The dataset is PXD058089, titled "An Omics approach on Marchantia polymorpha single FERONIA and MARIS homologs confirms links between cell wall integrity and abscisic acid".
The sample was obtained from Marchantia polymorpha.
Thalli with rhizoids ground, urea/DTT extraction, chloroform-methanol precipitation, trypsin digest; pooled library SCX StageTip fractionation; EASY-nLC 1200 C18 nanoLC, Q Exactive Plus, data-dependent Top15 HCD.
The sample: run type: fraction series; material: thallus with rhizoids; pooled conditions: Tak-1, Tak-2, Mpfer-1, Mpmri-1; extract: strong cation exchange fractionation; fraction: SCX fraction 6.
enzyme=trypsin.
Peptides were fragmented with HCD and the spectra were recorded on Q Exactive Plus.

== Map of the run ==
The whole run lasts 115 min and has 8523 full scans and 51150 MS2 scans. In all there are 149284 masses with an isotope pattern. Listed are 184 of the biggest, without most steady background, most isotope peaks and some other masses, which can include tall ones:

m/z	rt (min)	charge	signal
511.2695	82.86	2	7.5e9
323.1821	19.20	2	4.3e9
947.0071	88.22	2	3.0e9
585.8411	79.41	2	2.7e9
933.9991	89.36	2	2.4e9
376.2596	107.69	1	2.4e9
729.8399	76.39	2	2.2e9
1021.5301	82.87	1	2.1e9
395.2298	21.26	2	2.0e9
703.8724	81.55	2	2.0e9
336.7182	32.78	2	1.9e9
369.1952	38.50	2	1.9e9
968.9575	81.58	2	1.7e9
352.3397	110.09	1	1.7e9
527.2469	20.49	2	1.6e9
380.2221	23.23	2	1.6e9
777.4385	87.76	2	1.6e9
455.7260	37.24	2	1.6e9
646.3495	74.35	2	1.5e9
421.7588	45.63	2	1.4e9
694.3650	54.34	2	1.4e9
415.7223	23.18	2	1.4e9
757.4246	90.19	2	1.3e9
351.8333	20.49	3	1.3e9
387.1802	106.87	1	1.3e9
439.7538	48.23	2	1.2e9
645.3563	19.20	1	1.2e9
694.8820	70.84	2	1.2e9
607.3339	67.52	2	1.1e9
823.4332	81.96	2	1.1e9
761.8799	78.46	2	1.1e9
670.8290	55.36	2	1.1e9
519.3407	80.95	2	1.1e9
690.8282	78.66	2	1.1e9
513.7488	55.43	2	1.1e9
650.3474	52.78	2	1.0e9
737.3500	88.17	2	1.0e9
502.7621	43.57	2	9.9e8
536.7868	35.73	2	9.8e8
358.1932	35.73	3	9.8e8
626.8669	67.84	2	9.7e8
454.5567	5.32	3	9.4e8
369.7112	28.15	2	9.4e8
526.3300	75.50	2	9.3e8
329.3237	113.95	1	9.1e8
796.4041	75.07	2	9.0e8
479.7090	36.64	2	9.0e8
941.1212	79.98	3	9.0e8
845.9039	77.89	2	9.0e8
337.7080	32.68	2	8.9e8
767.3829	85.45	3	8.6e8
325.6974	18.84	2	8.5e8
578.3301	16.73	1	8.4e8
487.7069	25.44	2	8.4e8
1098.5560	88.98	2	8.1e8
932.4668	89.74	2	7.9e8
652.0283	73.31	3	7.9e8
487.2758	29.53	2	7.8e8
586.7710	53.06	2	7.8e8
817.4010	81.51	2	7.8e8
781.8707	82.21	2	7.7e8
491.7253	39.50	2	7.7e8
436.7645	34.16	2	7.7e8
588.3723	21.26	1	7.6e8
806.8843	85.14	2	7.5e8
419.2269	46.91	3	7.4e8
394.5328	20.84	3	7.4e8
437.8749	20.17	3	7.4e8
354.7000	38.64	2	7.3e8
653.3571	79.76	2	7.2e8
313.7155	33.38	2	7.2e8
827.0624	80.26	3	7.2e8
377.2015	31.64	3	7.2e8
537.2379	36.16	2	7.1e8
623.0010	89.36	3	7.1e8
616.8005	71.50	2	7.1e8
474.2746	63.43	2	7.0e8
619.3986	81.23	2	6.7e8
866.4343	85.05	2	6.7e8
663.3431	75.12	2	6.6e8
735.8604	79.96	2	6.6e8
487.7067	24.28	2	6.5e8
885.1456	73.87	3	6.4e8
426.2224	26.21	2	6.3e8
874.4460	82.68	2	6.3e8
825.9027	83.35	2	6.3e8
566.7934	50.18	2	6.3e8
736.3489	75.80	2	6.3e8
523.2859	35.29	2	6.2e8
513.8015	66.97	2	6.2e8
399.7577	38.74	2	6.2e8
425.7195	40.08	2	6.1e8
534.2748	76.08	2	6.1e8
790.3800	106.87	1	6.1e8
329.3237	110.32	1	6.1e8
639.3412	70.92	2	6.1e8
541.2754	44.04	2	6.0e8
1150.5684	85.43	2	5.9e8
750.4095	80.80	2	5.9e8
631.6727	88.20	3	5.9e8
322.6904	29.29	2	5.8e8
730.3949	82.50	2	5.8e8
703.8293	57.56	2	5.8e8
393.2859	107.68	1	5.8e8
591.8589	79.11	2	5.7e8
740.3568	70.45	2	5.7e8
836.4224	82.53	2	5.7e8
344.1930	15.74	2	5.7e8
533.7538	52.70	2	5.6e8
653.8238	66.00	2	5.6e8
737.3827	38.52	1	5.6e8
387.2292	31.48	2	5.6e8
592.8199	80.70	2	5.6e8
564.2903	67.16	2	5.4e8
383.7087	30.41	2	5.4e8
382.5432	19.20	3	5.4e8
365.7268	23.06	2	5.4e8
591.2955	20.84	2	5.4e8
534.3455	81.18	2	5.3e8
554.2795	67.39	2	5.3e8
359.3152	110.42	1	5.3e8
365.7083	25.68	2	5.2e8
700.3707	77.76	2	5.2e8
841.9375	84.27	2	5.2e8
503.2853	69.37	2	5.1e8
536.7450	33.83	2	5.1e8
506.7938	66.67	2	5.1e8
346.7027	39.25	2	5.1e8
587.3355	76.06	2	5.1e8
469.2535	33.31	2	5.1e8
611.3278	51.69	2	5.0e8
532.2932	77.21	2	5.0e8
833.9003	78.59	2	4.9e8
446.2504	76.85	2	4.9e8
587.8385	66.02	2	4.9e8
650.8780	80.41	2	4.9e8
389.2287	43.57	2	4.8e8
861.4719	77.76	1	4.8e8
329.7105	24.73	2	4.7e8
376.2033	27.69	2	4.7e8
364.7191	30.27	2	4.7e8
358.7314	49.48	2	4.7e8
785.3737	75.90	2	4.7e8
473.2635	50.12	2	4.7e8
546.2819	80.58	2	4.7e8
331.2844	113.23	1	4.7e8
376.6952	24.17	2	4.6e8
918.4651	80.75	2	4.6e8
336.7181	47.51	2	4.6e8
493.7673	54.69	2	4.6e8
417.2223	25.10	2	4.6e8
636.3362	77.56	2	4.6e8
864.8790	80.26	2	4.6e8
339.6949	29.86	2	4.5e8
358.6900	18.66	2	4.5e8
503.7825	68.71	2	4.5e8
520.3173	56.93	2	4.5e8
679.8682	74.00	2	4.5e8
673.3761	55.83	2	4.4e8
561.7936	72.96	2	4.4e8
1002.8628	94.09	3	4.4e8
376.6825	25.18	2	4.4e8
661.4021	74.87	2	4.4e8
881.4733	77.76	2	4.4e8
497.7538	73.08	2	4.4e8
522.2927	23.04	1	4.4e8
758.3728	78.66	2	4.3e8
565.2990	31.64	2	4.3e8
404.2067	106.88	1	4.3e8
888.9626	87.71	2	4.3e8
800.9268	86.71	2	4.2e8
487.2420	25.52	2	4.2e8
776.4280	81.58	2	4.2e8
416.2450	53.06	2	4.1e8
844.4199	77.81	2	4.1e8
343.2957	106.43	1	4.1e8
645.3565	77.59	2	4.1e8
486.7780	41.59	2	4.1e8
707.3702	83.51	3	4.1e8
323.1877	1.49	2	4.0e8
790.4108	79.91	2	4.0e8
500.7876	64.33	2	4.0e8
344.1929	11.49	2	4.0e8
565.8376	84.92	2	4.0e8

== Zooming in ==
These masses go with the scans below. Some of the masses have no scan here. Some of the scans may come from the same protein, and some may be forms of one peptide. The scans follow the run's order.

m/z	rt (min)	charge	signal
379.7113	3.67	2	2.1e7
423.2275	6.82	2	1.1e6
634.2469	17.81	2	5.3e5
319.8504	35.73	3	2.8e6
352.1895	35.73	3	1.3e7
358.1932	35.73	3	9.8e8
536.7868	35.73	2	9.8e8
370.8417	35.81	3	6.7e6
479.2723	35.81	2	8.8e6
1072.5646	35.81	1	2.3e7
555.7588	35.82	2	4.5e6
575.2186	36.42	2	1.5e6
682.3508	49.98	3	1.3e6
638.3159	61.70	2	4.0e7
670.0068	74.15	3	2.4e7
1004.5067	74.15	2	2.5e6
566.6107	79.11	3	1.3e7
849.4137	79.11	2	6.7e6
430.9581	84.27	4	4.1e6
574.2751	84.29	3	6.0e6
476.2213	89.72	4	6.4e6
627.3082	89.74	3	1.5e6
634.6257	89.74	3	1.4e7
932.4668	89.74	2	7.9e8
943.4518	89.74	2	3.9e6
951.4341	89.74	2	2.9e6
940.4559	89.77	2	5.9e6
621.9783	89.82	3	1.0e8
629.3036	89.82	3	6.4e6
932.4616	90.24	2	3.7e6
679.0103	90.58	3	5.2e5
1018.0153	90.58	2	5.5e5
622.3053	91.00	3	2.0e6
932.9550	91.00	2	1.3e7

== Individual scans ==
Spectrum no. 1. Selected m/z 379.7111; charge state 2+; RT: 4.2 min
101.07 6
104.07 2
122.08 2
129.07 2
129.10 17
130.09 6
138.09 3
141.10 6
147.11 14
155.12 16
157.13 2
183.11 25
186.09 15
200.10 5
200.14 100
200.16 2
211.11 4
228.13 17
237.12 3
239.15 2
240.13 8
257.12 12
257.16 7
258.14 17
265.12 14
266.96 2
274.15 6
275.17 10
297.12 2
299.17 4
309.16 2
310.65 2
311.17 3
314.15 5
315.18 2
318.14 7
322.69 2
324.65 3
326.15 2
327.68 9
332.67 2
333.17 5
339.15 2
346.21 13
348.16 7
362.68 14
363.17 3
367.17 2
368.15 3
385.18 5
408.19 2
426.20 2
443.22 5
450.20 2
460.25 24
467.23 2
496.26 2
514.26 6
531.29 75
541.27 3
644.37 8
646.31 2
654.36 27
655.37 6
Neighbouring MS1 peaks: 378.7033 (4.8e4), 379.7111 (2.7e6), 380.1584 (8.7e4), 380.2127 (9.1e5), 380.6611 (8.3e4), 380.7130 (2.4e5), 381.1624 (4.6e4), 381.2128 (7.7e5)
Sequence: NLANAQK
Posterior probability: 0.99
Protein: Uncharacterized protein (AXG93_2294s1090, A0A176WFB3)
Fragment ions: 101.07: Q immonium | 129.10: y1-H2O | 130.09: y1-NH3 | 147.11: y1 | 186.09: internal AN | 200.10: internal AQ | 200.14: a2 | 211.11: b2-NH3 | 228.13: b2 | 257.12: internal ANA | 257.16: y2-H2O | 258.14: y2-NH3 | 275.17: y2 | 299.17: b3 | 314.15: internal NAQ | 322.69: y6²⁺ | 346.21: y3 | 385.18: internal ANAQ | 443.22: y4-NH3 | 460.25: y4 | 467.23: b5-NH3 | 514.26: y5-NH3 | 531.29: y5 | 644.37: y6

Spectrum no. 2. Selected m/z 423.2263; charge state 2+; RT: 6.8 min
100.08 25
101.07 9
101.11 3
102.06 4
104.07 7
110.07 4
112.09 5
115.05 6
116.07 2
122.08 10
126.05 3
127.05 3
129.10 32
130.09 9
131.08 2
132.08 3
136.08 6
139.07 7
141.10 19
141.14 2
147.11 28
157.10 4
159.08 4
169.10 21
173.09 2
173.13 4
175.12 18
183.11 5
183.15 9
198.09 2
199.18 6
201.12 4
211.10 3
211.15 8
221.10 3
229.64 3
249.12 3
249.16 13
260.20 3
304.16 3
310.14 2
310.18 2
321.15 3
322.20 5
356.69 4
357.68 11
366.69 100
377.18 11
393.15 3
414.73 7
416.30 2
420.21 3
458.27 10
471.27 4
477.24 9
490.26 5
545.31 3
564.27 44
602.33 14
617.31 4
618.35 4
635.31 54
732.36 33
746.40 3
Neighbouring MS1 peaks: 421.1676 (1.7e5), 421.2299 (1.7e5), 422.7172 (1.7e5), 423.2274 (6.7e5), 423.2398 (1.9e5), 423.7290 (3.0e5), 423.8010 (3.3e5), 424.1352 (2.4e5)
Sequence: IPASSSQR
Posterior probability: 0.98
Protein: Mandelate racemase/muconate lactonizing enzyme C-terminal domain-containing protein (AXG93_723s1220, A0A176VBP3)
Fragment ions: 101.07: Q immonium | 112.09: R-NH3 immonium | 131.08: internal AS-CO | 141.10: internal PA-CO | 159.08: internal AS | 169.10: internal PA | 175.12: y1 | 183.15: a2 | 211.15: b2 | 357.68: y7-H2O²⁺ | 366.69: y7²⁺ | 477.24: y4 | 564.27: y5 | 635.31: y6 | 732.36: y7

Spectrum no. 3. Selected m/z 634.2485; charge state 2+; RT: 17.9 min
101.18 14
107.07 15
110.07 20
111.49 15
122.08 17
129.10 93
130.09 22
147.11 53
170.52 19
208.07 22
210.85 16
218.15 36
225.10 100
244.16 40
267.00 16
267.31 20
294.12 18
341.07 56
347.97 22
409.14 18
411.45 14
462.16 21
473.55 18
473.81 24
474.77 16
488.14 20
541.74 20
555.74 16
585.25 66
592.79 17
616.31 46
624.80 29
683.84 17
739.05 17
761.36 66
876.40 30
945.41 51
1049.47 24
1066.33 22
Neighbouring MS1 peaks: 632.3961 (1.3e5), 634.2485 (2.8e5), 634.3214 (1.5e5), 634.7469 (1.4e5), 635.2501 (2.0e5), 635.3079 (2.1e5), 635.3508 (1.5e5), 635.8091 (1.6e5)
Sequence: not identified

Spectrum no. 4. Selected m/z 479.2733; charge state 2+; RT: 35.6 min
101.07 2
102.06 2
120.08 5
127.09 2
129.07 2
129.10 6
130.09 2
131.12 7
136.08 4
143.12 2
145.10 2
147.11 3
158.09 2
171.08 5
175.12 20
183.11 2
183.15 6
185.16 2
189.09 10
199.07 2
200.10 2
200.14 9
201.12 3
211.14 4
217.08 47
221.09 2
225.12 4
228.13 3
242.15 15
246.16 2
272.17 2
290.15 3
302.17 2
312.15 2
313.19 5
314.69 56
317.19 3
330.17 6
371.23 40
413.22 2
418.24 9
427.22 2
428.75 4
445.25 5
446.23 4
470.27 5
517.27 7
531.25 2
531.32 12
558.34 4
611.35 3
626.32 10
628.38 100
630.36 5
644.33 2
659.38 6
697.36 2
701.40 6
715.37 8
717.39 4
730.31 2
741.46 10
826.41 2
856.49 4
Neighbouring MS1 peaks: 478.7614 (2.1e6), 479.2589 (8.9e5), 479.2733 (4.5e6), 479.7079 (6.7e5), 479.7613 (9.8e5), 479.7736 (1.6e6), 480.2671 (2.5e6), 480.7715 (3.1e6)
Sequence: TDLPLKDR
Posterior probability: 0.99
Protein: Uncharacterized protein (AXG93_2294s1090, A0A176WFB3)
Fragment ions: 158.09: y1-NH3 | 175.12: y1 | 183.15: internal LP-CO | 189.09: a2 | 199.07: b2-H2O | 211.14: internal LP | 217.08: b2 | 290.15: y2 | 302.17: a3 | 312.15: b3-H2O | 314.69: y5²⁺ | 330.17: b3 | 371.23: y6²⁺ | 418.24: y3 | 427.22: b4 | 428.75: y7²⁺ | 470.27: p-H2O²⁺ | 531.32: y4 | 611.35: y5-NH3 | 628.38: y5 | 741.46: y6 | 856.49: y7

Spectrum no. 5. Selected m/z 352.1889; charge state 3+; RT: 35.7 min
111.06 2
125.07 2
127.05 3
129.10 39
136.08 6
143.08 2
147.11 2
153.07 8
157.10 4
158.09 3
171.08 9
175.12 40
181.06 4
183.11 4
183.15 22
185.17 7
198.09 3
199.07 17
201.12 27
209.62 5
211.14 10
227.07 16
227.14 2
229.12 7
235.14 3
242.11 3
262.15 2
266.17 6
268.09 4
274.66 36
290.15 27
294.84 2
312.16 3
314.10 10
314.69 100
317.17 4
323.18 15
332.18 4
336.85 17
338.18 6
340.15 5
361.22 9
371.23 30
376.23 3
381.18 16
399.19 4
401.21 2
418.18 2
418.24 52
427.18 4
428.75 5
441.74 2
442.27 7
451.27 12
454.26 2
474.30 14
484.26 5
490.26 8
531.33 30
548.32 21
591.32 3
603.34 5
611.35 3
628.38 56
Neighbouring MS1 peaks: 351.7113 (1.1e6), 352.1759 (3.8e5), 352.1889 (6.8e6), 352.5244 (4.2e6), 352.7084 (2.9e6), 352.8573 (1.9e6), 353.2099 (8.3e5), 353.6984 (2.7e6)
Sequence: DT[-18.0106]DLPLKDR
Posterior probability: 0.50
Runners-up: D[-18.0106]TDLPLKDR, probability 0.40
Protein: Uncharacterized protein (AXG93_2294s1090, A0A176WFB3)
Fragment ions (best match): 158.09: y1-NH3 | 171.08: a2 | 175.12: y1 | 181.06: b2-H2O | 183.15: internal LP-CO | 199.07: b2 | 201.12: internal DL-CO | 209.62: y3²⁺ | 211.14: internal LP | 229.12: internal DL | 266.17: y4²⁺ | 290.15: y2 | 312.16: internal T[-18.0106]DL | 314.10: b3 | 314.69: y5²⁺ | 371.23: y6²⁺ | 399.19: a4 | 401.21: y3-NH3 | 418.24: y3 | 427.18: b4 | 428.75: y7²⁺ | 454.26: internal PLKD | 531.33: y4 | 611.35: y5-NH3 | 628.38: y5

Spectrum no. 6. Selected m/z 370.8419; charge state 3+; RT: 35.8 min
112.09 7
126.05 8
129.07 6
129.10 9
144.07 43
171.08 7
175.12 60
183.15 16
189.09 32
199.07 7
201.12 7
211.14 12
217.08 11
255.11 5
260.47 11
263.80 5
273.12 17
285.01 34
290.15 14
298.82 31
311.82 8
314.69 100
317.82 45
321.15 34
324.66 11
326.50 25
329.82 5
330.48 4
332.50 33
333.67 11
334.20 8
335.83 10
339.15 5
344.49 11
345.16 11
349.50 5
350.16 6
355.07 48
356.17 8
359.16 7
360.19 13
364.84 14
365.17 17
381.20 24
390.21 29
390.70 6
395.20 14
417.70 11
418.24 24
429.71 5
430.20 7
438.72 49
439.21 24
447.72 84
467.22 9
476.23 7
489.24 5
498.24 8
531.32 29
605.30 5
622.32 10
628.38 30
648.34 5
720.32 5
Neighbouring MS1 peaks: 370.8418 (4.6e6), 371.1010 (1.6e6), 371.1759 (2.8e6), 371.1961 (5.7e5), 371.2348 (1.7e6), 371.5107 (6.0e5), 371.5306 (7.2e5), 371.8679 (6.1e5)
Compared with scan 4, this peptide measures about 152.97 Da heavier. The two peak together, so the shorter may have broken off the longer in the ion source. Recurring here: that scan's y1, y2, y3, y4, y5 and y5²⁺. Moved by the same mass, divided by the ion's charge: scan 4's y6²⁺ to 447.72 (y7²⁺ here).
Sequence: DTDLPLKDR plus a calcium ion in place of two protons (+37.947 Da), site not determined
Posterior probability: 0.90
Protein: Uncharacterized protein (AXG93_2294s1090, A0A176WFB3)
Fragment ions: 112.09: R-NH3 immonium | 175.12: y1 | 183.15: internal LP-CO | 189.09: a2 | 199.07: b2-H2O | 211.14: internal LP | 217.08: b2 | 273.12: y2-NH3 | 290.15: y2 | 298.82: y7³⁺ | 314.69: y5²⁺ | 332.50: y8³⁺ | 364.84: p-H2O³⁺ | 365.17: p-NH3³⁺ | 418.24: y3 | 438.72: y7-H2O²⁺ | 439.21: y7-NH3²⁺ | 447.72: y7²⁺ | 489.24: y8-H2O²⁺ | 498.24: y8²⁺ | 531.32: y4 | 628.38: y5

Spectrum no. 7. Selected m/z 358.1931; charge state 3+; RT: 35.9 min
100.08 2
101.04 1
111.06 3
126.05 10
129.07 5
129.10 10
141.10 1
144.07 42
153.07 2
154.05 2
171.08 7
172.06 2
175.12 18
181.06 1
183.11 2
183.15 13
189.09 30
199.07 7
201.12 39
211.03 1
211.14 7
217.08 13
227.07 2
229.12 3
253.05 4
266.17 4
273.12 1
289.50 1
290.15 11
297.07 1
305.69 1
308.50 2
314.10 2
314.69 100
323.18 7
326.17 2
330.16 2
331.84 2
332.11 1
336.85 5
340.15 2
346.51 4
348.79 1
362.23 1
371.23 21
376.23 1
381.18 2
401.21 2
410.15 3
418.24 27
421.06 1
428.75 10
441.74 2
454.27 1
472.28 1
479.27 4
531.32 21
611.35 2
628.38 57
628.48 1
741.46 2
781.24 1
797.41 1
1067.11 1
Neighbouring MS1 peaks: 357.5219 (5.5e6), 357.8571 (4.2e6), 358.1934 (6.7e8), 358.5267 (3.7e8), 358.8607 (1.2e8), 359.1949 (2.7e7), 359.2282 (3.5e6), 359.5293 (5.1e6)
Against scan 6, the neutral mass is about 37.95 Da lighter. Shared peaks include scan 6's b2, y1, y2, y3, y4, y5 and y5²⁺. Shifted by that mass, divided by the ion's charge: scan 6's y7²⁺ to 428.75, y8²⁺ to 479.27.
Sequence: DTDLPLKDR
Posterior probability: 0.99
Protein: Uncharacterized protein (AXG93_2294s1090, A0A176WFB3)
Fragment ions: 175.12: y1 | 183.15: internal LP-CO | 189.09: a2 | 199.07: b2-H2O | 201.12: internal DL-CO | 211.14: internal LP | 217.08: b2 | 229.12: internal DL | 266.17: y4²⁺ | 273.12: y2-NH3 | 290.15: y2 | 305.69: y5-H2O²⁺ | 314.10: b3-H2O | 314.69: y5²⁺ | 326.17: internal DLP | 330.16: internal TDL | 332.11: b3 | 362.23: y6-H2O²⁺ | 371.23: y6²⁺ | 401.21: y3-NH3 | 418.24: y3 | 428.75: y7²⁺ | 454.27: internal PLKD | 479.27: y8²⁺ | 531.32: y4 | 611.35: y5-NH3 | 628.38: y5 | 741.46: y6

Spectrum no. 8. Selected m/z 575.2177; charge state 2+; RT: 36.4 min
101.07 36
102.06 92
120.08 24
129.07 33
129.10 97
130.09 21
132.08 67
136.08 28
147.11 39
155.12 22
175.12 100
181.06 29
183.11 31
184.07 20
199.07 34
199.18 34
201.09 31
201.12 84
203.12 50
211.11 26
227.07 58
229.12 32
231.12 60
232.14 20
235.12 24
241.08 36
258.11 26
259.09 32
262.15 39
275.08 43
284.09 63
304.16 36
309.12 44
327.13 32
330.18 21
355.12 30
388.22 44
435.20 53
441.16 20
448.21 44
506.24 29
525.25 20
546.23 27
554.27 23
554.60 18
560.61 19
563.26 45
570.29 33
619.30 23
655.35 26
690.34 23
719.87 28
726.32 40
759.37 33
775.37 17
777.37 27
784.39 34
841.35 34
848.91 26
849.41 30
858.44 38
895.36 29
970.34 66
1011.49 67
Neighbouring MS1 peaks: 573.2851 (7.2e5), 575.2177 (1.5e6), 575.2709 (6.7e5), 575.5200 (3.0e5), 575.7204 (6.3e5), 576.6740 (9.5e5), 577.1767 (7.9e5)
Sequence: unidentified

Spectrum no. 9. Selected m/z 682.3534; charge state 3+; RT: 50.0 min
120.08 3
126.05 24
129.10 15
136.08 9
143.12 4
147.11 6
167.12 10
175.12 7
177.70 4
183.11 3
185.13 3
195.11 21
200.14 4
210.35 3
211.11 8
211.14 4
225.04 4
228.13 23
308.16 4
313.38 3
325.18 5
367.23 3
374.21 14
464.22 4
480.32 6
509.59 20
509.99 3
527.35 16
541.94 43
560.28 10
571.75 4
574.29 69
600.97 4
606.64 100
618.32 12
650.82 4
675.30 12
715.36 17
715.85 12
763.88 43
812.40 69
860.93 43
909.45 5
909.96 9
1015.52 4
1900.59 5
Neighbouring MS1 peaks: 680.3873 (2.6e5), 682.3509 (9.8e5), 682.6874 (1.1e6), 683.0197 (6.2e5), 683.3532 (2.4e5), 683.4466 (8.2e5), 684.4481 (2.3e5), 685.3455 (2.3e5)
Sequence: LNPPPPPSGGLGGTKN[+0.9840]ADQAR
Posterior probability: 0.90
Protein: Uncharacterized protein (AXG93_2294s1090, A0A176WFB3)
Fragment ions: 175.12: y1 | 200.14: a2 | 211.11: b2-NH3 | 228.13: b2 | 308.16: b3-NH3 | 325.18: b3 | 374.21: y3 | 560.28: y5 | 574.29: y18³⁺ | 606.64: y19³⁺ | 675.30: y6 | 715.36: y15²⁺ | 763.88: y16²⁺ | 812.40: y17²⁺ | 860.93: y18²⁺ | 909.45: y19²⁺ | 909.96: y19²⁺ 13C

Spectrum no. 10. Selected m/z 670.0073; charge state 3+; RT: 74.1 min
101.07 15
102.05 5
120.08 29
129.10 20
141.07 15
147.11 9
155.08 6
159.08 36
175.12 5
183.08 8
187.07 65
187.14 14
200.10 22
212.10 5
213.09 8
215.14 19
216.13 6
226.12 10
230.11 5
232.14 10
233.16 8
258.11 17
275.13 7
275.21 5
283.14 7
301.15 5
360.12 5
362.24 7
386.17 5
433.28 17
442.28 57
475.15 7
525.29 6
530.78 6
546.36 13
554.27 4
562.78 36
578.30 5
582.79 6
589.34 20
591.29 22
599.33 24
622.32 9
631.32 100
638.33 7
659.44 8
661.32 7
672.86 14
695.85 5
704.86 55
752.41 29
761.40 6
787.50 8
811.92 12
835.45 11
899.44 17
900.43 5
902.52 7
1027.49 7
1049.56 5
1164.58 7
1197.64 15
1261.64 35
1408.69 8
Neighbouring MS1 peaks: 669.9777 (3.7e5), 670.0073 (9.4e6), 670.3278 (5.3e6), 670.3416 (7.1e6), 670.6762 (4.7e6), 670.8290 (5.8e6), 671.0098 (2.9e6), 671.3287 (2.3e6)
Sequence: GEAQTLFPDM[+15.9949]DQLIASKK
Posterior probability: 0.99
Protein: Uncharacterized protein (AXG93_2294s1090, A0A176WFB3)
Fragment ions: 101.07: Q immonium | 102.05: E immonium | 120.08: F immonium | 129.10: y1-H2O | 147.11: y1 | 159.08: a2 | 187.07: b2 | 187.14: internal TL-CO | 200.10: internal AQ | 213.09: internal PD | 215.14: internal TL | 216.13: internal SK | 230.11: a3 | 258.11: b3 | 275.21: y2 | 283.14: internal AQT-H2O | 301.15: internal AQT | 360.12: internal PDM[+15.9949] | 362.24: y3 | 386.17: b4 | 433.28: y4 | 475.15: internal PDM[+15.9949]D | 525.29: y9²⁺ | 546.36: y5 | 582.79: y10²⁺ | 599.33: y11-CH4SO²⁺ | 622.32: y11-H2O²⁺ | 631.32: y11²⁺ | 659.44: y6 | 672.86: y12-CH4SO²⁺ | 695.85: y12-H2O²⁺ | 704.86: y12²⁺ | 761.40: y13²⁺ | 787.50: y7 | 811.92: y14²⁺ | 902.52: y8 | 1049.56: y9 | 1164.58: y10 | 1197.64: y11-CH4SO | 1261.64: y11
Likely co-fragmented peptide: TGGPQM[+15.9949]YFPLGR (2+), giving 175.12: y1 | 232.14: y2 | 442.28: y4 | 589.34: y5 | 752.41: y6 | 899.44: y7

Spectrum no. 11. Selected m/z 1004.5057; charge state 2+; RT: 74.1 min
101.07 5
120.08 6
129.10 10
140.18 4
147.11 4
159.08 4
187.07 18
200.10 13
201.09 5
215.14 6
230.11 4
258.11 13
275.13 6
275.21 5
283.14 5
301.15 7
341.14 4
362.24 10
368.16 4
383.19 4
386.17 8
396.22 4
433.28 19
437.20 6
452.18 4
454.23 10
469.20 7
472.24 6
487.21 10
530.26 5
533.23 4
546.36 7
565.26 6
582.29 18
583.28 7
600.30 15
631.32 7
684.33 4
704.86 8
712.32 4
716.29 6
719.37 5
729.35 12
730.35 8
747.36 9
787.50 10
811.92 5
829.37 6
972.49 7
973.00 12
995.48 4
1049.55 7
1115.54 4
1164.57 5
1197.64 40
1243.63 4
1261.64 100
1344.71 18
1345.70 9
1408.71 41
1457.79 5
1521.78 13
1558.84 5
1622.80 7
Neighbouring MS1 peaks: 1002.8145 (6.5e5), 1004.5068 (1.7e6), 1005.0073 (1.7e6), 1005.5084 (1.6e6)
The same neutral mass as scan 10, in a different charge state and at about the same time. Shared peaks include scan 10's y4, y5, y7, y9, y11, y11²⁺, y12²⁺ and y14²⁺.
Sequence: GEAQTLFPDM[+15.9949]DQLIASKK
Posterior probability: 0.99
Protein: Uncharacterized protein (AXG93_2294s1090, A0A176WFB3)
Fragment ions: 101.07: Q immonium | 120.08: F immonium | 129.10: y1-H2O | 147.11: y1 | 159.08: a2 | 187.07: b2 | 200.10: internal AQ | 201.09: internal EA | 215.14: internal TL | 230.11: a3 | 258.11: b3 | 275.21: y2 | 283.14: internal AQT-H2O | 301.15: internal AQT | 362.24: y3 | 368.16: b4-H2O | 386.17: b4 | 433.28: y4 | 469.20: b5-H2O | 487.21: b5 | 546.36: y5 | 582.29: b6-H2O | 600.30: b6 | 631.32: y11²⁺ | 704.86: y12²⁺ | 716.29: internal PDM[+15.9949]DQL | 719.37: a7 | 729.35: b7-H2O | 730.35: b7-NH3 | 747.36: b7 | 787.50: y7 | 811.92: y14²⁺ | 1049.55: y9 | 1197.64: y11-CH4SO | 1243.63: y11-H2O | 1261.64: y11 | 1344.71: y12-CH4SO | 1408.71: y12 | 1521.78: y13 | 1558.84: y14-CH4SO

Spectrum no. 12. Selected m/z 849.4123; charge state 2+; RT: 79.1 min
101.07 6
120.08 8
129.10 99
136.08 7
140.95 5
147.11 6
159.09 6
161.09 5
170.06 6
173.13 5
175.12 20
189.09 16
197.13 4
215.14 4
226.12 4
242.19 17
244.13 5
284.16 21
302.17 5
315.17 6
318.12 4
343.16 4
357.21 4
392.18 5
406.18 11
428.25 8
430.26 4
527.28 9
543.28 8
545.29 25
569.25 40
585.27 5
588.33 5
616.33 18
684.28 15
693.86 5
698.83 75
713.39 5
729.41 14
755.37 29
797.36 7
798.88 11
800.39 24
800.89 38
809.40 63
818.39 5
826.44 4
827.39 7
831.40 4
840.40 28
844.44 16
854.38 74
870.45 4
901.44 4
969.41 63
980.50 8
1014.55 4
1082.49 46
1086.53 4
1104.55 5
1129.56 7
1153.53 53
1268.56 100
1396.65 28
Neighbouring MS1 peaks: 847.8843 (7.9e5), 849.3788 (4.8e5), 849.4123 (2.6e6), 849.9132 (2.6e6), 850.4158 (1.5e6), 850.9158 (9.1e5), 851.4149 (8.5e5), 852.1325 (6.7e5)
Sequence: TSIKDALDGLDYAC[+57.0215]R
Posterior probability: 0.99
Protein: Uncharacterized protein (AXG93_2294s1090, A0A176WFB3)
Fragment ions: 136.08: Y immonium | 161.09: a2 | 175.12: y1 | 189.09: b2 | 242.19: internal IK | 244.13: internal KD | 284.16: b3-H2O | 302.17: b3 | 315.17: internal KDA | 318.12: y2-NH3 | 357.21: internal IKD | 392.18: internal LDY | 406.18: y3 | 428.25: internal IKDA | 430.26: b4 | 527.28: b5-H2O | 545.29: b5 | 569.25: y4 | 588.33: a6 | 616.33: b6 | 684.28: y5 | 698.83: y12²⁺ | 729.41: b7 | 755.37: y13²⁺ | 797.36: y6 | 798.88: y14²⁺ | 826.44: b8-H2O | 840.40: p-H2O²⁺ | 844.44: b8 | 854.38: y7 | 969.41: y8 | 1014.55: b10 | 1082.49: y9 | 1129.56: b11 | 1153.53: y10 | 1268.56: y11 | 1396.65: y12

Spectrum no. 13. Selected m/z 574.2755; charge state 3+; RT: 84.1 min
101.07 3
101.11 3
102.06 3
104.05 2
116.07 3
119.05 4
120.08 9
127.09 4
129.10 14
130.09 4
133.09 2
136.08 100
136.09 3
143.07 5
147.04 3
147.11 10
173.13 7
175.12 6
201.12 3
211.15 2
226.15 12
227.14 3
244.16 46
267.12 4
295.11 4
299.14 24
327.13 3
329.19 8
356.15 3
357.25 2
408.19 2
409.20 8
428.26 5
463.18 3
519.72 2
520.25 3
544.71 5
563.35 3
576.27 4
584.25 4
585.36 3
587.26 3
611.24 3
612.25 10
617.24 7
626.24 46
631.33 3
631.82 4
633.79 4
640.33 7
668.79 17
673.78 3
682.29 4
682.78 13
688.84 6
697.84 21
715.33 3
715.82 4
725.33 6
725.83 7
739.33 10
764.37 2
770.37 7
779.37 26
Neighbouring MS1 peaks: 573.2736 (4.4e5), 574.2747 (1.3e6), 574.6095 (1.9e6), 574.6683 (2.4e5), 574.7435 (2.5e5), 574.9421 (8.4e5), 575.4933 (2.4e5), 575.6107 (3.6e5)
Sequence: YYDQAVSGISEIIPK with a calcium ion in place of two protons (+37.947 Da); the site is not settled
Posterior probability: 0.40
Runners-up: none of these, probability 0.60
Protein: Uncharacterized protein (AXG93_2294s1090, A0A176WFB3), if the peptide is right
Fragment ions: 101.07: Q immonium | 101.11: K immonium | 129.10: y1-H2O | 130.09: y1-NH3 | 136.08: Y immonium | 147.11: y1 | 173.13: internal IS-CO | 201.12: internal IS | 211.15: internal IP | 226.15: y2-H2O | 227.14: y2-NH3 | 244.16: y2 | 299.14: a2 | 327.13: b2 | 357.25: y3 | 631.33: y12-H2O²⁺ | 631.82: y12-NH3²⁺ | 640.33: y12²⁺ | 688.84: y13-H2O²⁺ | 697.84: y13²⁺ | 770.37: y14-H2O²⁺ | 779.37: y14²⁺

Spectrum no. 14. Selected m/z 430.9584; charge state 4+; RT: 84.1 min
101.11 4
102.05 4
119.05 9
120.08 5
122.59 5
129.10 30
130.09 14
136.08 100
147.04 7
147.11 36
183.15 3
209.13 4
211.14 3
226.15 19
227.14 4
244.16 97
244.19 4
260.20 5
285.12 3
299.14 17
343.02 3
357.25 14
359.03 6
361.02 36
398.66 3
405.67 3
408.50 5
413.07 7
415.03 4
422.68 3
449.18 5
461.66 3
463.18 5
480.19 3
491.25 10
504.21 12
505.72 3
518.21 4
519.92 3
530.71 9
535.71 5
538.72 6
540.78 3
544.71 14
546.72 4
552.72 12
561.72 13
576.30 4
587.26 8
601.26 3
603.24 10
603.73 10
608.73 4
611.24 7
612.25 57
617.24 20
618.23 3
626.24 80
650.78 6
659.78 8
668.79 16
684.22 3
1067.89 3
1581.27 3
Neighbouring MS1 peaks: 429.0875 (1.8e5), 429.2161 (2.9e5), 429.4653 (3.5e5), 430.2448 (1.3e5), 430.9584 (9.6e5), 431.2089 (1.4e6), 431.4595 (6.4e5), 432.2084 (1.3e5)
Sequence: YYDQAVSGISEIIPK plus a calcium ion in place of two protons (+37.947 Da), site not determined
Posterior probability: 0.40
Runners-up: none of these, probability 0.60
Protein: Uncharacterized protein (AXG93_2294s1090, A0A176WFB3), if the peptide is right
Fragment ions: 101.11: K immonium | 122.59: y2²⁺ | 129.10: y1-H2O | 130.09: y1-NH3 | 136.08: Y immonium | 147.11: y1 | 226.15: y2-H2O | 227.14: y2-NH3 | 244.16: y2 | 299.14: a2 | 357.25: y3 | 491.25: y9²⁺ | 540.78: y10²⁺ | 576.30: y11²⁺

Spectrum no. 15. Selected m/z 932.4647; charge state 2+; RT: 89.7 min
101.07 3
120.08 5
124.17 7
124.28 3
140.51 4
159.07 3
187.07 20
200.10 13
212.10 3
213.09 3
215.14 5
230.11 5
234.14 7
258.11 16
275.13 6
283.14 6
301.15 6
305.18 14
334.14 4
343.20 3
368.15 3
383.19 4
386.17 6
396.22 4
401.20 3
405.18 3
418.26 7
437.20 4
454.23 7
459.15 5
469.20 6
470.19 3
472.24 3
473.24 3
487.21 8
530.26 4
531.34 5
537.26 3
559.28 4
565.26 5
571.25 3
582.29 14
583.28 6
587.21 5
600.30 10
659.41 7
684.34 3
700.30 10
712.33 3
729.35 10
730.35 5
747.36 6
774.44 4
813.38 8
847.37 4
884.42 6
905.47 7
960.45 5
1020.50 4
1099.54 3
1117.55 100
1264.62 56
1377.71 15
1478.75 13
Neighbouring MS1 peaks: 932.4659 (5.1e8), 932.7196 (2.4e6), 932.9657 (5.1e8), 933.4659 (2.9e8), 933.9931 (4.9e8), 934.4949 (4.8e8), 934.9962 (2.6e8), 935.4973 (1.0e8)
Against scan 11, the neutral mass is about 144.08 Da lighter. Recurring here: scan 11's b3, b4, b5, b6 and b7. Moved by the same mass, divided by the ion's charge: that scan's y9 to 905.47 (y8 here), y11 to 1117.55 (y10 here), y11²⁺ to 559.28 (y10²⁺ here), y12 to 1264.62 (y11 here), y13 to 1377.71 (y12 here).
Sequence: GEAQTLFPDMDQLIASK
Posterior probability: 0.99
Protein: Uncharacterized protein (AXG93_2294s1090, A0A176WFB3)
Fragment ions: 120.08: F immonium | 213.09: internal PD | 215.14: internal TL | 230.11: a3 | 234.14: y2 | 258.11: b3 | 283.14: internal AQT-H2O | 301.15: internal AQT | 305.18: y3 | 343.20: internal QTL | 368.15: b4-H2O | 386.17: b4 | 418.26: y4 | 459.15: internal PDMD | 469.20: b5-H2O | 470.19: b5-NH3 | 473.24: internal LFPD | 487.21: b5 | 531.34: y5 | 559.28: y10²⁺ | 582.29: b6-H2O | 587.21: internal PDMDQ | 600.30: b6 | 659.41: y6 | 700.30: internal PDMDQL | 729.35: b7-H2O | 747.36: b7 | 774.44: y7 | 905.47: y8 | 1020.50: y9 | 1099.54: y10-H2O | 1117.55: y10 | 1264.62: y11 | 1377.71: y12 | 1478.75: y13

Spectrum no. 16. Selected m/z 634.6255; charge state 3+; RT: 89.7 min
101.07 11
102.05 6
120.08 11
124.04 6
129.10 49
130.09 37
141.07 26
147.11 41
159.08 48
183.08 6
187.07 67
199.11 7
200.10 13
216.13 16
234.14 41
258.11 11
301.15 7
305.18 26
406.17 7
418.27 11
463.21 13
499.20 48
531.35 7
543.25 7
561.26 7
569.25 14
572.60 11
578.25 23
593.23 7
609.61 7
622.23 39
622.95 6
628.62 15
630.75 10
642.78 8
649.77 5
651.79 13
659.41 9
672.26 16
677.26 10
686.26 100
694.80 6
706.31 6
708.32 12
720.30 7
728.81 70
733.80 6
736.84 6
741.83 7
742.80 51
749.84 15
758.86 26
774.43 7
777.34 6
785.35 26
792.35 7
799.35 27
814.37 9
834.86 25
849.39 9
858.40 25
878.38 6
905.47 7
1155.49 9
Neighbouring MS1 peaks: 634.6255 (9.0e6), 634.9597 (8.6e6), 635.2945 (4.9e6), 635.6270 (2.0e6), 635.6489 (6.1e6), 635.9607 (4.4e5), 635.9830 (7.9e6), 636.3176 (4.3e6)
Against scan 15, the neutral mass is about 37.94 Da heavier. The peaks in common include that scan's b3, y2, y3, y4, y5, y6, y7 and y8. Shifted by that mass, divided by the ion's charge: that scan's y10 to 1155.49, y10²⁺ to 578.25.
Sequence: GEAQTLFPDMDQLIASK, carrying a calcium ion in place of two protons (+37.947 Da) at an undetermined site
Posterior probability: 0.90
Protein: Uncharacterized protein (AXG93_2294s1090, A0A176WFB3)
Fragment ions: 101.07: Q immonium | 102.05: E immonium | 120.08: F immonium | 129.10: y1-H2O | 130.09: y1-NH3 | 147.11: y1 | 159.08: a2 | 187.07: b2 | 200.10: internal AQ | 216.13: y2-H2O | 234.14: y2 | 258.11: b3 | 301.15: internal AQT | 305.18: y3 | 418.27: y4 | 531.35: y5 | 569.25: y10-H2O²⁺ | 572.60: y15³⁺ | 578.25: y10²⁺ | 628.62: p-H2O³⁺ | 642.78: y11-H2O²⁺ | 651.79: y11²⁺ | 659.41: y6 | 708.32: y12²⁺ | 749.84: y13-H2O²⁺ | 758.86: y13²⁺ | 774.43: y7 | 814.37: y14-NH3²⁺ | 849.39: y15-H2O²⁺ | 858.40: y15²⁺ | 905.47: y8 | 1155.49: y10

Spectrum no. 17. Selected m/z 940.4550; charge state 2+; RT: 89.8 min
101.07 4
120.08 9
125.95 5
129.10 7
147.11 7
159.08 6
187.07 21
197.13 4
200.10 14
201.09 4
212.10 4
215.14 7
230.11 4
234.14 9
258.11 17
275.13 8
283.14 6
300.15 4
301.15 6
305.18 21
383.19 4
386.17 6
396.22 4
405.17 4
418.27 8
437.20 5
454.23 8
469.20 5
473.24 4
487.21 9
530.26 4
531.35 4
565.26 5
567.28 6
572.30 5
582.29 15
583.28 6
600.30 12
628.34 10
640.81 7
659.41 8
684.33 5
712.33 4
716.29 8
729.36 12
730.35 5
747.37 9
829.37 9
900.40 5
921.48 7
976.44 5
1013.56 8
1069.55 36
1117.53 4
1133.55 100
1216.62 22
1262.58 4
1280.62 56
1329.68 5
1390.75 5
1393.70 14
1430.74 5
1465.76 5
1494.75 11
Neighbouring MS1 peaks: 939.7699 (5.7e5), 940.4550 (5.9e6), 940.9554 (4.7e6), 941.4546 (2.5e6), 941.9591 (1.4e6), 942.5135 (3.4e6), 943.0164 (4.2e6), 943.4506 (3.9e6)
Against scan 15, the neutral mass is about 15.98 Da heavier. The peaks in common include scan 15's b5, b6, b7, y2, y3, y4, y5 and y6. Shifted by that mass, divided by the ion's charge: scan 15's y10 to 1133.55, y10²⁺ to 567.28, y11 to 1280.62, y12 to 1393.70, y13 to 1494.75.
Sequence: GEAQTLFPDM[+15.9949]DQLIASK
Posterior probability: 0.99
Protein: Uncharacterized protein (AXG93_2294s1090, A0A176WFB3)
Fragment ions: 101.07: Q immonium | 120.08: F immonium | 129.10: y1-H2O | 147.11: y1 | 159.08: a2 | 187.07: b2 | 197.13: internal TL-H2O | 200.10: internal AQ | 201.09: internal EA | 215.14: internal TL | 230.11: a3 | 234.14: y2 | 258.11: b3 | 283.14: internal AQT-H2O | 301.15: internal AQT | 305.18: y3 | 386.17: b4 | 418.27: y4 | 469.20: b5-H2O | 473.24: internal LFPD | 487.21: b5 | 531.35: y5 | 567.28: y10²⁺ | 572.30: a6 | 582.29: b6-H2O | 583.28: b6-NH3 | 600.30: b6 | 640.81: y11²⁺ | 659.41: y6 | 716.29: internal PDM[+15.9949]DQL | 729.36: b7-H2O | 747.37: b7 | 921.48: y8 | 1069.55: y10-CH4SO | 1133.55: y10 | 1216.62: y11-CH4SO | 1280.62: y11 | 1393.70: y12 | 1430.74: y13-CH4SO | 1494.75: y13

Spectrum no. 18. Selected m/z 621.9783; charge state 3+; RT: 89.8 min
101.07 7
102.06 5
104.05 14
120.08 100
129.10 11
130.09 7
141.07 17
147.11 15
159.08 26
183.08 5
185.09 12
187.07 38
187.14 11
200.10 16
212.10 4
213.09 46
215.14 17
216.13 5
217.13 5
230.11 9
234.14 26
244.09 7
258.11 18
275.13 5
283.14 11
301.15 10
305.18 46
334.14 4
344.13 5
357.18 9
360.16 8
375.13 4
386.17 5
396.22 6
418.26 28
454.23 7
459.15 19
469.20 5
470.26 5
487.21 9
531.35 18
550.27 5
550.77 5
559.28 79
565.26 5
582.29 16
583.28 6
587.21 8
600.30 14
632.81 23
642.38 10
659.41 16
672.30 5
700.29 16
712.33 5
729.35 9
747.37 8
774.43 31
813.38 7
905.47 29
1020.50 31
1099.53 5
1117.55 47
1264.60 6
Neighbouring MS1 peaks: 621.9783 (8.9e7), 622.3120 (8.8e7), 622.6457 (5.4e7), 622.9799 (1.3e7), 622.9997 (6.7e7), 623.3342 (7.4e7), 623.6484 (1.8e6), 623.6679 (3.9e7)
The same neutral mass as scan 15, in a different charge state and at about the same time. Recurring here: scan 15's y4, y5, y6, y7, y8, y9, y10 and y10²⁺.
Sequence: GEAQTLFPDMDQLIASK
Posterior probability: 0.99
Protein: Uncharacterized protein (AXG93_2294s1090, A0A176WFB3)
Fragment ions: 101.07: Q immonium | 102.06: E immonium | 104.05: M immonium | 120.08: F immonium | 129.10: y1-H2O | 130.09: y1-NH3 | 147.11: y1 | 159.08: a2 | 185.09: internal PD-CO | 187.07: b2 | 187.14: internal TL-CO | 200.10: internal AQ | 213.09: internal PD | 215.14: internal TL | 216.13: y2-H2O | 230.11: a3 | 234.14: y2 | 244.09: internal DQ | 258.11: b3 | 283.14: internal AQT-H2O | 301.15: internal AQT | 305.18: y3 | 344.13: internal PDM | 357.18: internal DQL | 360.16: internal FPD | 375.13: internal MDQ | 386.17: b4 | 418.26: y4 | 459.15: internal PDMD | 469.20: b5-H2O | 470.26: internal DQLI | 487.21: b5 | 531.35: y5 | 550.27: y10-H2O²⁺ | 550.77: y10-NH3²⁺ | 559.28: y10²⁺ | 582.29: b6-H2O | 587.21: internal PDMDQ | 600.30: b6 | 632.81: y11²⁺ | 642.38: y6-NH3 | 659.41: y6 | 700.29: internal PDMDQL | 729.35: b7-H2O | 747.37: b7 | 774.43: y7 | 905.47: y8 | 1020.50: y9 | 1117.55: y10

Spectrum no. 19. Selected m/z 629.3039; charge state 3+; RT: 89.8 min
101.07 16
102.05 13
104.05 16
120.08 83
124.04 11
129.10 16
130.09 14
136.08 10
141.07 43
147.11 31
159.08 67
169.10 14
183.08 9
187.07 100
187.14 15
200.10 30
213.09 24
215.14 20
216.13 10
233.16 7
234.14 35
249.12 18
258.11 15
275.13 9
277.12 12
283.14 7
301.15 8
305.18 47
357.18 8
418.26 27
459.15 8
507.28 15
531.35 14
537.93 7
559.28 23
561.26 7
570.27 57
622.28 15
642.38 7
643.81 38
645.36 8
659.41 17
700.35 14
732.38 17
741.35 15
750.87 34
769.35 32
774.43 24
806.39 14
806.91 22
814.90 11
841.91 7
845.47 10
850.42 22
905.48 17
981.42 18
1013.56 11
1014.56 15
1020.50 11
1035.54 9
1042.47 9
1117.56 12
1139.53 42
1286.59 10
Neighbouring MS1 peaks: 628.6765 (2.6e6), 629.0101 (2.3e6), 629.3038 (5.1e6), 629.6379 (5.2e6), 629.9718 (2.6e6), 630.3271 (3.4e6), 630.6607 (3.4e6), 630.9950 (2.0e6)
Sequence: unidentified

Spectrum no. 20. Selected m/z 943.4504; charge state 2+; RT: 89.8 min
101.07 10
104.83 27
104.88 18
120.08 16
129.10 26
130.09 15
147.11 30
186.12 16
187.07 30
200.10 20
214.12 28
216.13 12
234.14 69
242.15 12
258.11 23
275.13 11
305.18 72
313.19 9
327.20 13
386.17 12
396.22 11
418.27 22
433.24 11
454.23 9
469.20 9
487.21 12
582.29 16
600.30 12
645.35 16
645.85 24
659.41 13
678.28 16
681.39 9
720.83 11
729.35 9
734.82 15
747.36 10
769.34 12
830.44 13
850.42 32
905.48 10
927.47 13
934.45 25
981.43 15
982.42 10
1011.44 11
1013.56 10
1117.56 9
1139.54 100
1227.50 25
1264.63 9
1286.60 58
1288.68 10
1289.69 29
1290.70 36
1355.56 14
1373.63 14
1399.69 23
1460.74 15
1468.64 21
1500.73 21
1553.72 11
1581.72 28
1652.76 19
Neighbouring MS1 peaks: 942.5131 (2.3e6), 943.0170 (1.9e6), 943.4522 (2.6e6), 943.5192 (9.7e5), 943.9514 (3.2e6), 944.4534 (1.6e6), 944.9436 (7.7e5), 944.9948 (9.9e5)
Compared with scan 15, the neutral mass is about 21.97 Da heavier. Shared peaks include that scan's b5, b6, b7, y2, y3, y4, y6 and y8. Moved by the same mass: scan 15's y10 to 1139.54, y11 to 1286.60, y12 to 1399.69, y13 to 1500.73.
Sequence: GEAQTLFPDMDQLIASK with a sodium ion in place of a proton (+21.982 Da); the site is not settled
Posterior probability: 0.90
Protein: Uncharacterized protein (AXG93_2294s1090, A0A176WFB3)
Fragment ions: 101.07: Q immonium | 120.08: F immonium | 129.10: y1-H2O | 130.09: y1-NH3 | 147.11: y1 | 187.07: b2 | 200.10: internal AQ | 216.13: y2-H2O | 234.14: y2 | 242.15: internal QL | 258.11: b3 | 305.18: y3 | 386.17: b4 | 418.27: y4 | 469.20: b5-H2O | 487.21: b5 | 582.29: b6-H2O | 600.30: b6 | 659.41: y6 | 729.35: b7-H2O | 747.36: b7 | 850.42: y15²⁺ | 905.48: y8 | 934.45: p-H2O²⁺ | 981.43: b9 | 1139.54: y10 | 1227.50: b11 | 1286.60: y11 | 1355.56: b12 | 1399.69: y12 | 1468.64: b13 | 1500.73: y13 | 1553.72: a14 | 1581.72: b14 | 1652.76: b15

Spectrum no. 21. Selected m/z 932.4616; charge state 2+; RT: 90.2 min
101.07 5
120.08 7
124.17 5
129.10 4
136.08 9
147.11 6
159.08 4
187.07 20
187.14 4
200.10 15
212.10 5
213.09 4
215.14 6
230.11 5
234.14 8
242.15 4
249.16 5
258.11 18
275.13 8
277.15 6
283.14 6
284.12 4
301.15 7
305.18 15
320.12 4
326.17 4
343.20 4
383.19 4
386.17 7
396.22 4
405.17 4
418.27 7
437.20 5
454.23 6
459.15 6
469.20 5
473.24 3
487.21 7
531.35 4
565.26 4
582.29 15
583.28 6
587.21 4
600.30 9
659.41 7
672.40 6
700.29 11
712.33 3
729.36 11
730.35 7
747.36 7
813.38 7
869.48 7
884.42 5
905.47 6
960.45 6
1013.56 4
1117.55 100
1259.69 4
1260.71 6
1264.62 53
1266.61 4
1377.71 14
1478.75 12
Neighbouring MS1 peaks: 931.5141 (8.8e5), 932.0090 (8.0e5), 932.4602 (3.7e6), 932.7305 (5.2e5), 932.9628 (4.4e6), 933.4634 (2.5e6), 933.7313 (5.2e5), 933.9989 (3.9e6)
The same neutral mass as scan 18, in a different charge state and at about the same time. Recurring here: that scan's y1, y2, y3, y4, y5, y6, y8 and y10.
Sequence: GEAQTLFPDMDQLIASK
Posterior probability: 0.99
Protein: Uncharacterized protein (AXG93_2294s1090, A0A176WFB3)
Fragment ions: 101.07: Q immonium | 120.08: F immonium | 129.10: y1-H2O | 147.11: y1 | 159.08: a2 | 187.07: b2 | 187.14: internal TL-CO | 200.10: internal AQ | 213.09: internal PD | 215.14: internal TL | 230.11: a3 | 234.14: y2 | 242.15: internal QL | 258.11: b3 | 283.14: internal AQT-H2O | 301.15: internal AQT | 305.18: y3 | 343.20: internal QTL | 386.17: b4 | 418.27: y4 | 459.15: internal PDMD | 469.20: b5-H2O | 473.24: internal LFPD | 487.21: b5 | 531.35: y5 | 582.29: b6-H2O | 587.21: internal PDMDQ | 600.30: b6 | 659.41: y6 | 700.29: internal PDMDQL | 729.36: b7-H2O | 747.36: b7 | 905.47: y8 | 1117.55: y10 | 1264.62: y11 | 1377.71: y12 | 1478.75: y13

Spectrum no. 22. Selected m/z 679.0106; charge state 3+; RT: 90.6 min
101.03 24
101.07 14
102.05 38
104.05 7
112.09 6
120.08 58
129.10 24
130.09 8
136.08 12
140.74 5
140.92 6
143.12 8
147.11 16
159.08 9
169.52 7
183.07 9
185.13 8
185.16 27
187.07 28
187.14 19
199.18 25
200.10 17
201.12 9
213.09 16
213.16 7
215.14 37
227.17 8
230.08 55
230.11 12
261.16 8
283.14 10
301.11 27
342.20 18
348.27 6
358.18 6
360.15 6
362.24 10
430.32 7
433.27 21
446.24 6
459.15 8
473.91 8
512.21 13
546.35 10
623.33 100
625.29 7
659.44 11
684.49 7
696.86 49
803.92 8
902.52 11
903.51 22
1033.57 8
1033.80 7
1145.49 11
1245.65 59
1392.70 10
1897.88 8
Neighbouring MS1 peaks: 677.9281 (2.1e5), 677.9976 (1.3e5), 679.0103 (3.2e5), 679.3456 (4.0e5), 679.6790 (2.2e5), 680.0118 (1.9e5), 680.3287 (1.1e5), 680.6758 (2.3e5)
Relative to scan 10, this peptide measures about 27.01 Da heavier. Shared peaks include scan 10's y1, y3, y4, y5, y6 and y8.
Sequence: [+43.0058]-GEAQTLFPDMDQLIASKK
Posterior probability: 0.85
Runners-up: none of these, probability 0.15
Protein: Uncharacterized protein (AXG93_2294s1090, A0A176WFB3)
Fragment ions: 101.03: b1 | 101.07: Q immonium | 102.05: E immonium | 104.05: M immonium | 120.08: F immonium | 129.10: y1-H2O | 130.09: y1-NH3 | 147.11: y1 | 159.08: internal AS | 185.13: internal IA | 187.14: internal TL-CO | 199.18: internal LI-CO | 200.10: internal AQ | 213.09: internal PD | 215.14: internal TL | 227.17: internal LI | 230.08: b2 | 230.11: internal QT | 261.16: internal LF | 301.11: b3 | 360.15: internal FPD | 362.24: y3 | 433.27: y4 | 459.15: internal PDMD | 512.21: b5-H2O | 546.35: y5 | 623.33: y11²⁺ | 625.29: b6-H2O | 659.44: y6 | 696.86: y12²⁺ | 803.92: y14²⁺ | 902.52: y8 | 1033.57: y9 | 1245.65: y11

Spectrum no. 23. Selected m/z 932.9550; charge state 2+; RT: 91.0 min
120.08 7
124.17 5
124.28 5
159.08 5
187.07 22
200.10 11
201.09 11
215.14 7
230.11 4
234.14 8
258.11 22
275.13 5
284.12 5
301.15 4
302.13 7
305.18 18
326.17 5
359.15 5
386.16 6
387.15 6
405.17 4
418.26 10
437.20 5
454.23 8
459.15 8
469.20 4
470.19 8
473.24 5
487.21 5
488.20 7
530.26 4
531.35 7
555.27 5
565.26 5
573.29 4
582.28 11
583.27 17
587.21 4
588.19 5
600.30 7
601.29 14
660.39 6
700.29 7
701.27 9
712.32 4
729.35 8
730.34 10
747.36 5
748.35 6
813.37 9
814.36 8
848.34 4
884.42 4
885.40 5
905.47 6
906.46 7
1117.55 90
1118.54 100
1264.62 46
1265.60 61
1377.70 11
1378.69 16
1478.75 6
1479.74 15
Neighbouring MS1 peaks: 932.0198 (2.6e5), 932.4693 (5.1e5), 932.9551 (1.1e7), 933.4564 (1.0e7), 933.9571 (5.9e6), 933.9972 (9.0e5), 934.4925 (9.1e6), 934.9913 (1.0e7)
Compared with scan 15, this peptide measures about 0.98 Da heavier. The peaks in common include that scan's b4, b5, b6, b7, y2, y3, y4 and y5. Moved by the same mass: that scan's y6 to 660.39, y8 to 906.46, y10 to 1118.54, y11 to 1265.60, y12 to 1378.69.
Sequence: GEAQTLFPDMDQ[+0.9840]LIASK
Posterior probability: 0.98
Protein: Uncharacterized protein (AXG93_2294s1090, A0A176WFB3)
Fragment ions: 120.08: F immonium | 159.08: a2 | 187.07: b2 | 200.10: internal AQ | 201.09: internal EA | 215.14: internal TL | 230.11: a3 | 234.14: y2 | 258.11: b3 | 301.15: internal AQT | 305.18: y3 | 386.16: b4 | 418.26: y4 | 459.15: internal PDMD | 469.20: b5-H2O | 470.19: b5-NH3 | 473.24: internal LFPD | 487.21: b5 | 531.35: y5 | 582.28: b6-H2O | 583.27: b6-NH3 | 588.19: internal PDMDQ[+0.9840] | 600.30: b6 | 660.39: y6 | 701.27: internal PDMDQ[+0.9840]L | 729.35: b7-H2O | 730.34: b7-NH3 | 747.36: b7 | 906.46: y8 | 1118.54: y10 | 1265.60: y11 | 1378.69: y12 | 1479.74: y13

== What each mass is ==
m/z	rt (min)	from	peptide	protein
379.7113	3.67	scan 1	NLANAQK	Uncharacterized protein (A0A176WFB3)
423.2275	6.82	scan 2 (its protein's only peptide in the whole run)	IPASSSQR	Mandelate racemase/muconate lactonizing enzyme C-terminal domain-containing protein (A0A176VBP3) (rests on one peptide)
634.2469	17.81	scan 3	unlabelled	-
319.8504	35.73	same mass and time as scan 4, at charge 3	TDLPLKDR	Uncharacterized protein (A0A176WFB3)
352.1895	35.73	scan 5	DT[-18.0106]DLPLKDR (site uncertain)	Uncharacterized protein (A0A176WFB3)
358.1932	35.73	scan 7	DTDLPLKDR	Uncharacterized protein (A0A176WFB3)
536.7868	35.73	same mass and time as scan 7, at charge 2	DTDLPLKDR	Uncharacterized protein (A0A176WFB3)
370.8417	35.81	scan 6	DTDLPLKDR, carrying a calcium ion in place of two protons (+37.947 Da) at an undetermined site	Uncharacterized protein (A0A176WFB3)
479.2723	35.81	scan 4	TDLPLKDR	Uncharacterized protein (A0A176WFB3)
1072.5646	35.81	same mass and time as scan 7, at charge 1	DTDLPLKDR	Uncharacterized protein (A0A176WFB3)
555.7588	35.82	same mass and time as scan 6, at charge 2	DTDLPLKDR, carrying a calcium ion in place of two protons (+37.947 Da) at an undetermined site	Uncharacterized protein (A0A176WFB3)
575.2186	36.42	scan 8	unlabelled	-
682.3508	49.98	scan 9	LNPPPPPSGGLGGTKN[+0.9840]ADQAR	Uncharacterized protein (A0A176WFB3)
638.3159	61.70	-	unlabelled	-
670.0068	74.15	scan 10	GEAQTLFPDM[+15.9949]DQLIASKK	Uncharacterized protein (A0A176WFB3)
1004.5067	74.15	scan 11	GEAQTLFPDM[+15.9949]DQLIASKK	Uncharacterized protein (A0A176WFB3)
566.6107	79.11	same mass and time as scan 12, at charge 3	TSIKDALDGLDYAC[+57.0215]R	Uncharacterized protein (A0A176WFB3)
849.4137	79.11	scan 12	TSIKDALDGLDYAC[+57.0215]R	Uncharacterized protein (A0A176WFB3)
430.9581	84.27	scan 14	YYDQAVSGISEIIPK plus a calcium ion in place of two protons (+37.947 Da), site not determined (only a guess)	Uncharacterized protein (A0A176WFB3), if the peptide is right
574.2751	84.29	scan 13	YYDQAVSGISEIIPK + a calcium ion in place of two protons (+37.947 Da) (site open) (only a guess)	Uncharacterized protein (A0A176WFB3), if the peptide is right
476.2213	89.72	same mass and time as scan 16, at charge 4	GEAQTLFPDMDQLIASK with a calcium ion in place of two protons (+37.947 Da) (unlocalised)	Uncharacterized protein (A0A176WFB3)
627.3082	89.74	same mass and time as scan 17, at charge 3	GEAQTLFPDM[+15.9949]DQLIASK	Uncharacterized protein (A0A176WFB3)
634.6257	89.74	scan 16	GEAQTLFPDMDQLIASK with a calcium ion in place of two protons (+37.947 Da); the site is not settled	Uncharacterized protein (A0A176WFB3)
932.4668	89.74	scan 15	GEAQTLFPDMDQLIASK	Uncharacterized protein (A0A176WFB3)
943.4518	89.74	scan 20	GEAQTLFPDMDQLIASK, carrying a sodium ion in place of a proton (+21.982 Da) at an undetermined site	Uncharacterized protein (A0A176WFB3)
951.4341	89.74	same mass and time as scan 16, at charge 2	GEAQTLFPDMDQLIASK plus a calcium ion in place of two protons (+37.947 Da), site not determined	Uncharacterized protein (A0A176WFB3)
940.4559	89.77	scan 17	GEAQTLFPDM[+15.9949]DQLIASK	Uncharacterized protein (A0A176WFB3)
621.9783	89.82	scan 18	GEAQTLFPDMDQLIASK	Uncharacterized protein (A0A176WFB3)
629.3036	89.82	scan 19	unlabelled	-
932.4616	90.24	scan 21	GEAQTLFPDMDQLIASK	Uncharacterized protein (A0A176WFB3)
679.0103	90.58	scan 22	[+43.0058]-GEAQTLFPDMDQLIASKK	Uncharacterized protein (A0A176WFB3)
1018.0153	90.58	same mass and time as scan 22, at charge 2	[+43.0058]-GEAQTLFPDMDQLIASKK	Uncharacterized protein (A0A176WFB3)
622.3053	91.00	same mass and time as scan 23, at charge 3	GEAQTLFPDMDQ[+0.9840]LIASK	Uncharacterized protein (A0A176WFB3)
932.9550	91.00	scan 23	GEAQTLFPDMDQ[+0.9840]LIASK	Uncharacterized protein (A0A176WFB3)

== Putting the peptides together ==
- Scans 1, 4, 5, 6, 7, 9, 10, 11, 12, 15, 16, 17, 18, 20, 21, 22 and 23: 7 peptides of Uncharacterized protein (AXG93_2294s1090, A0A176WFB3). These scans cover residues 85-114, 157-174, 187-201 and 204-210 of its 227 residues. Scans 13 and 14 may belong here too.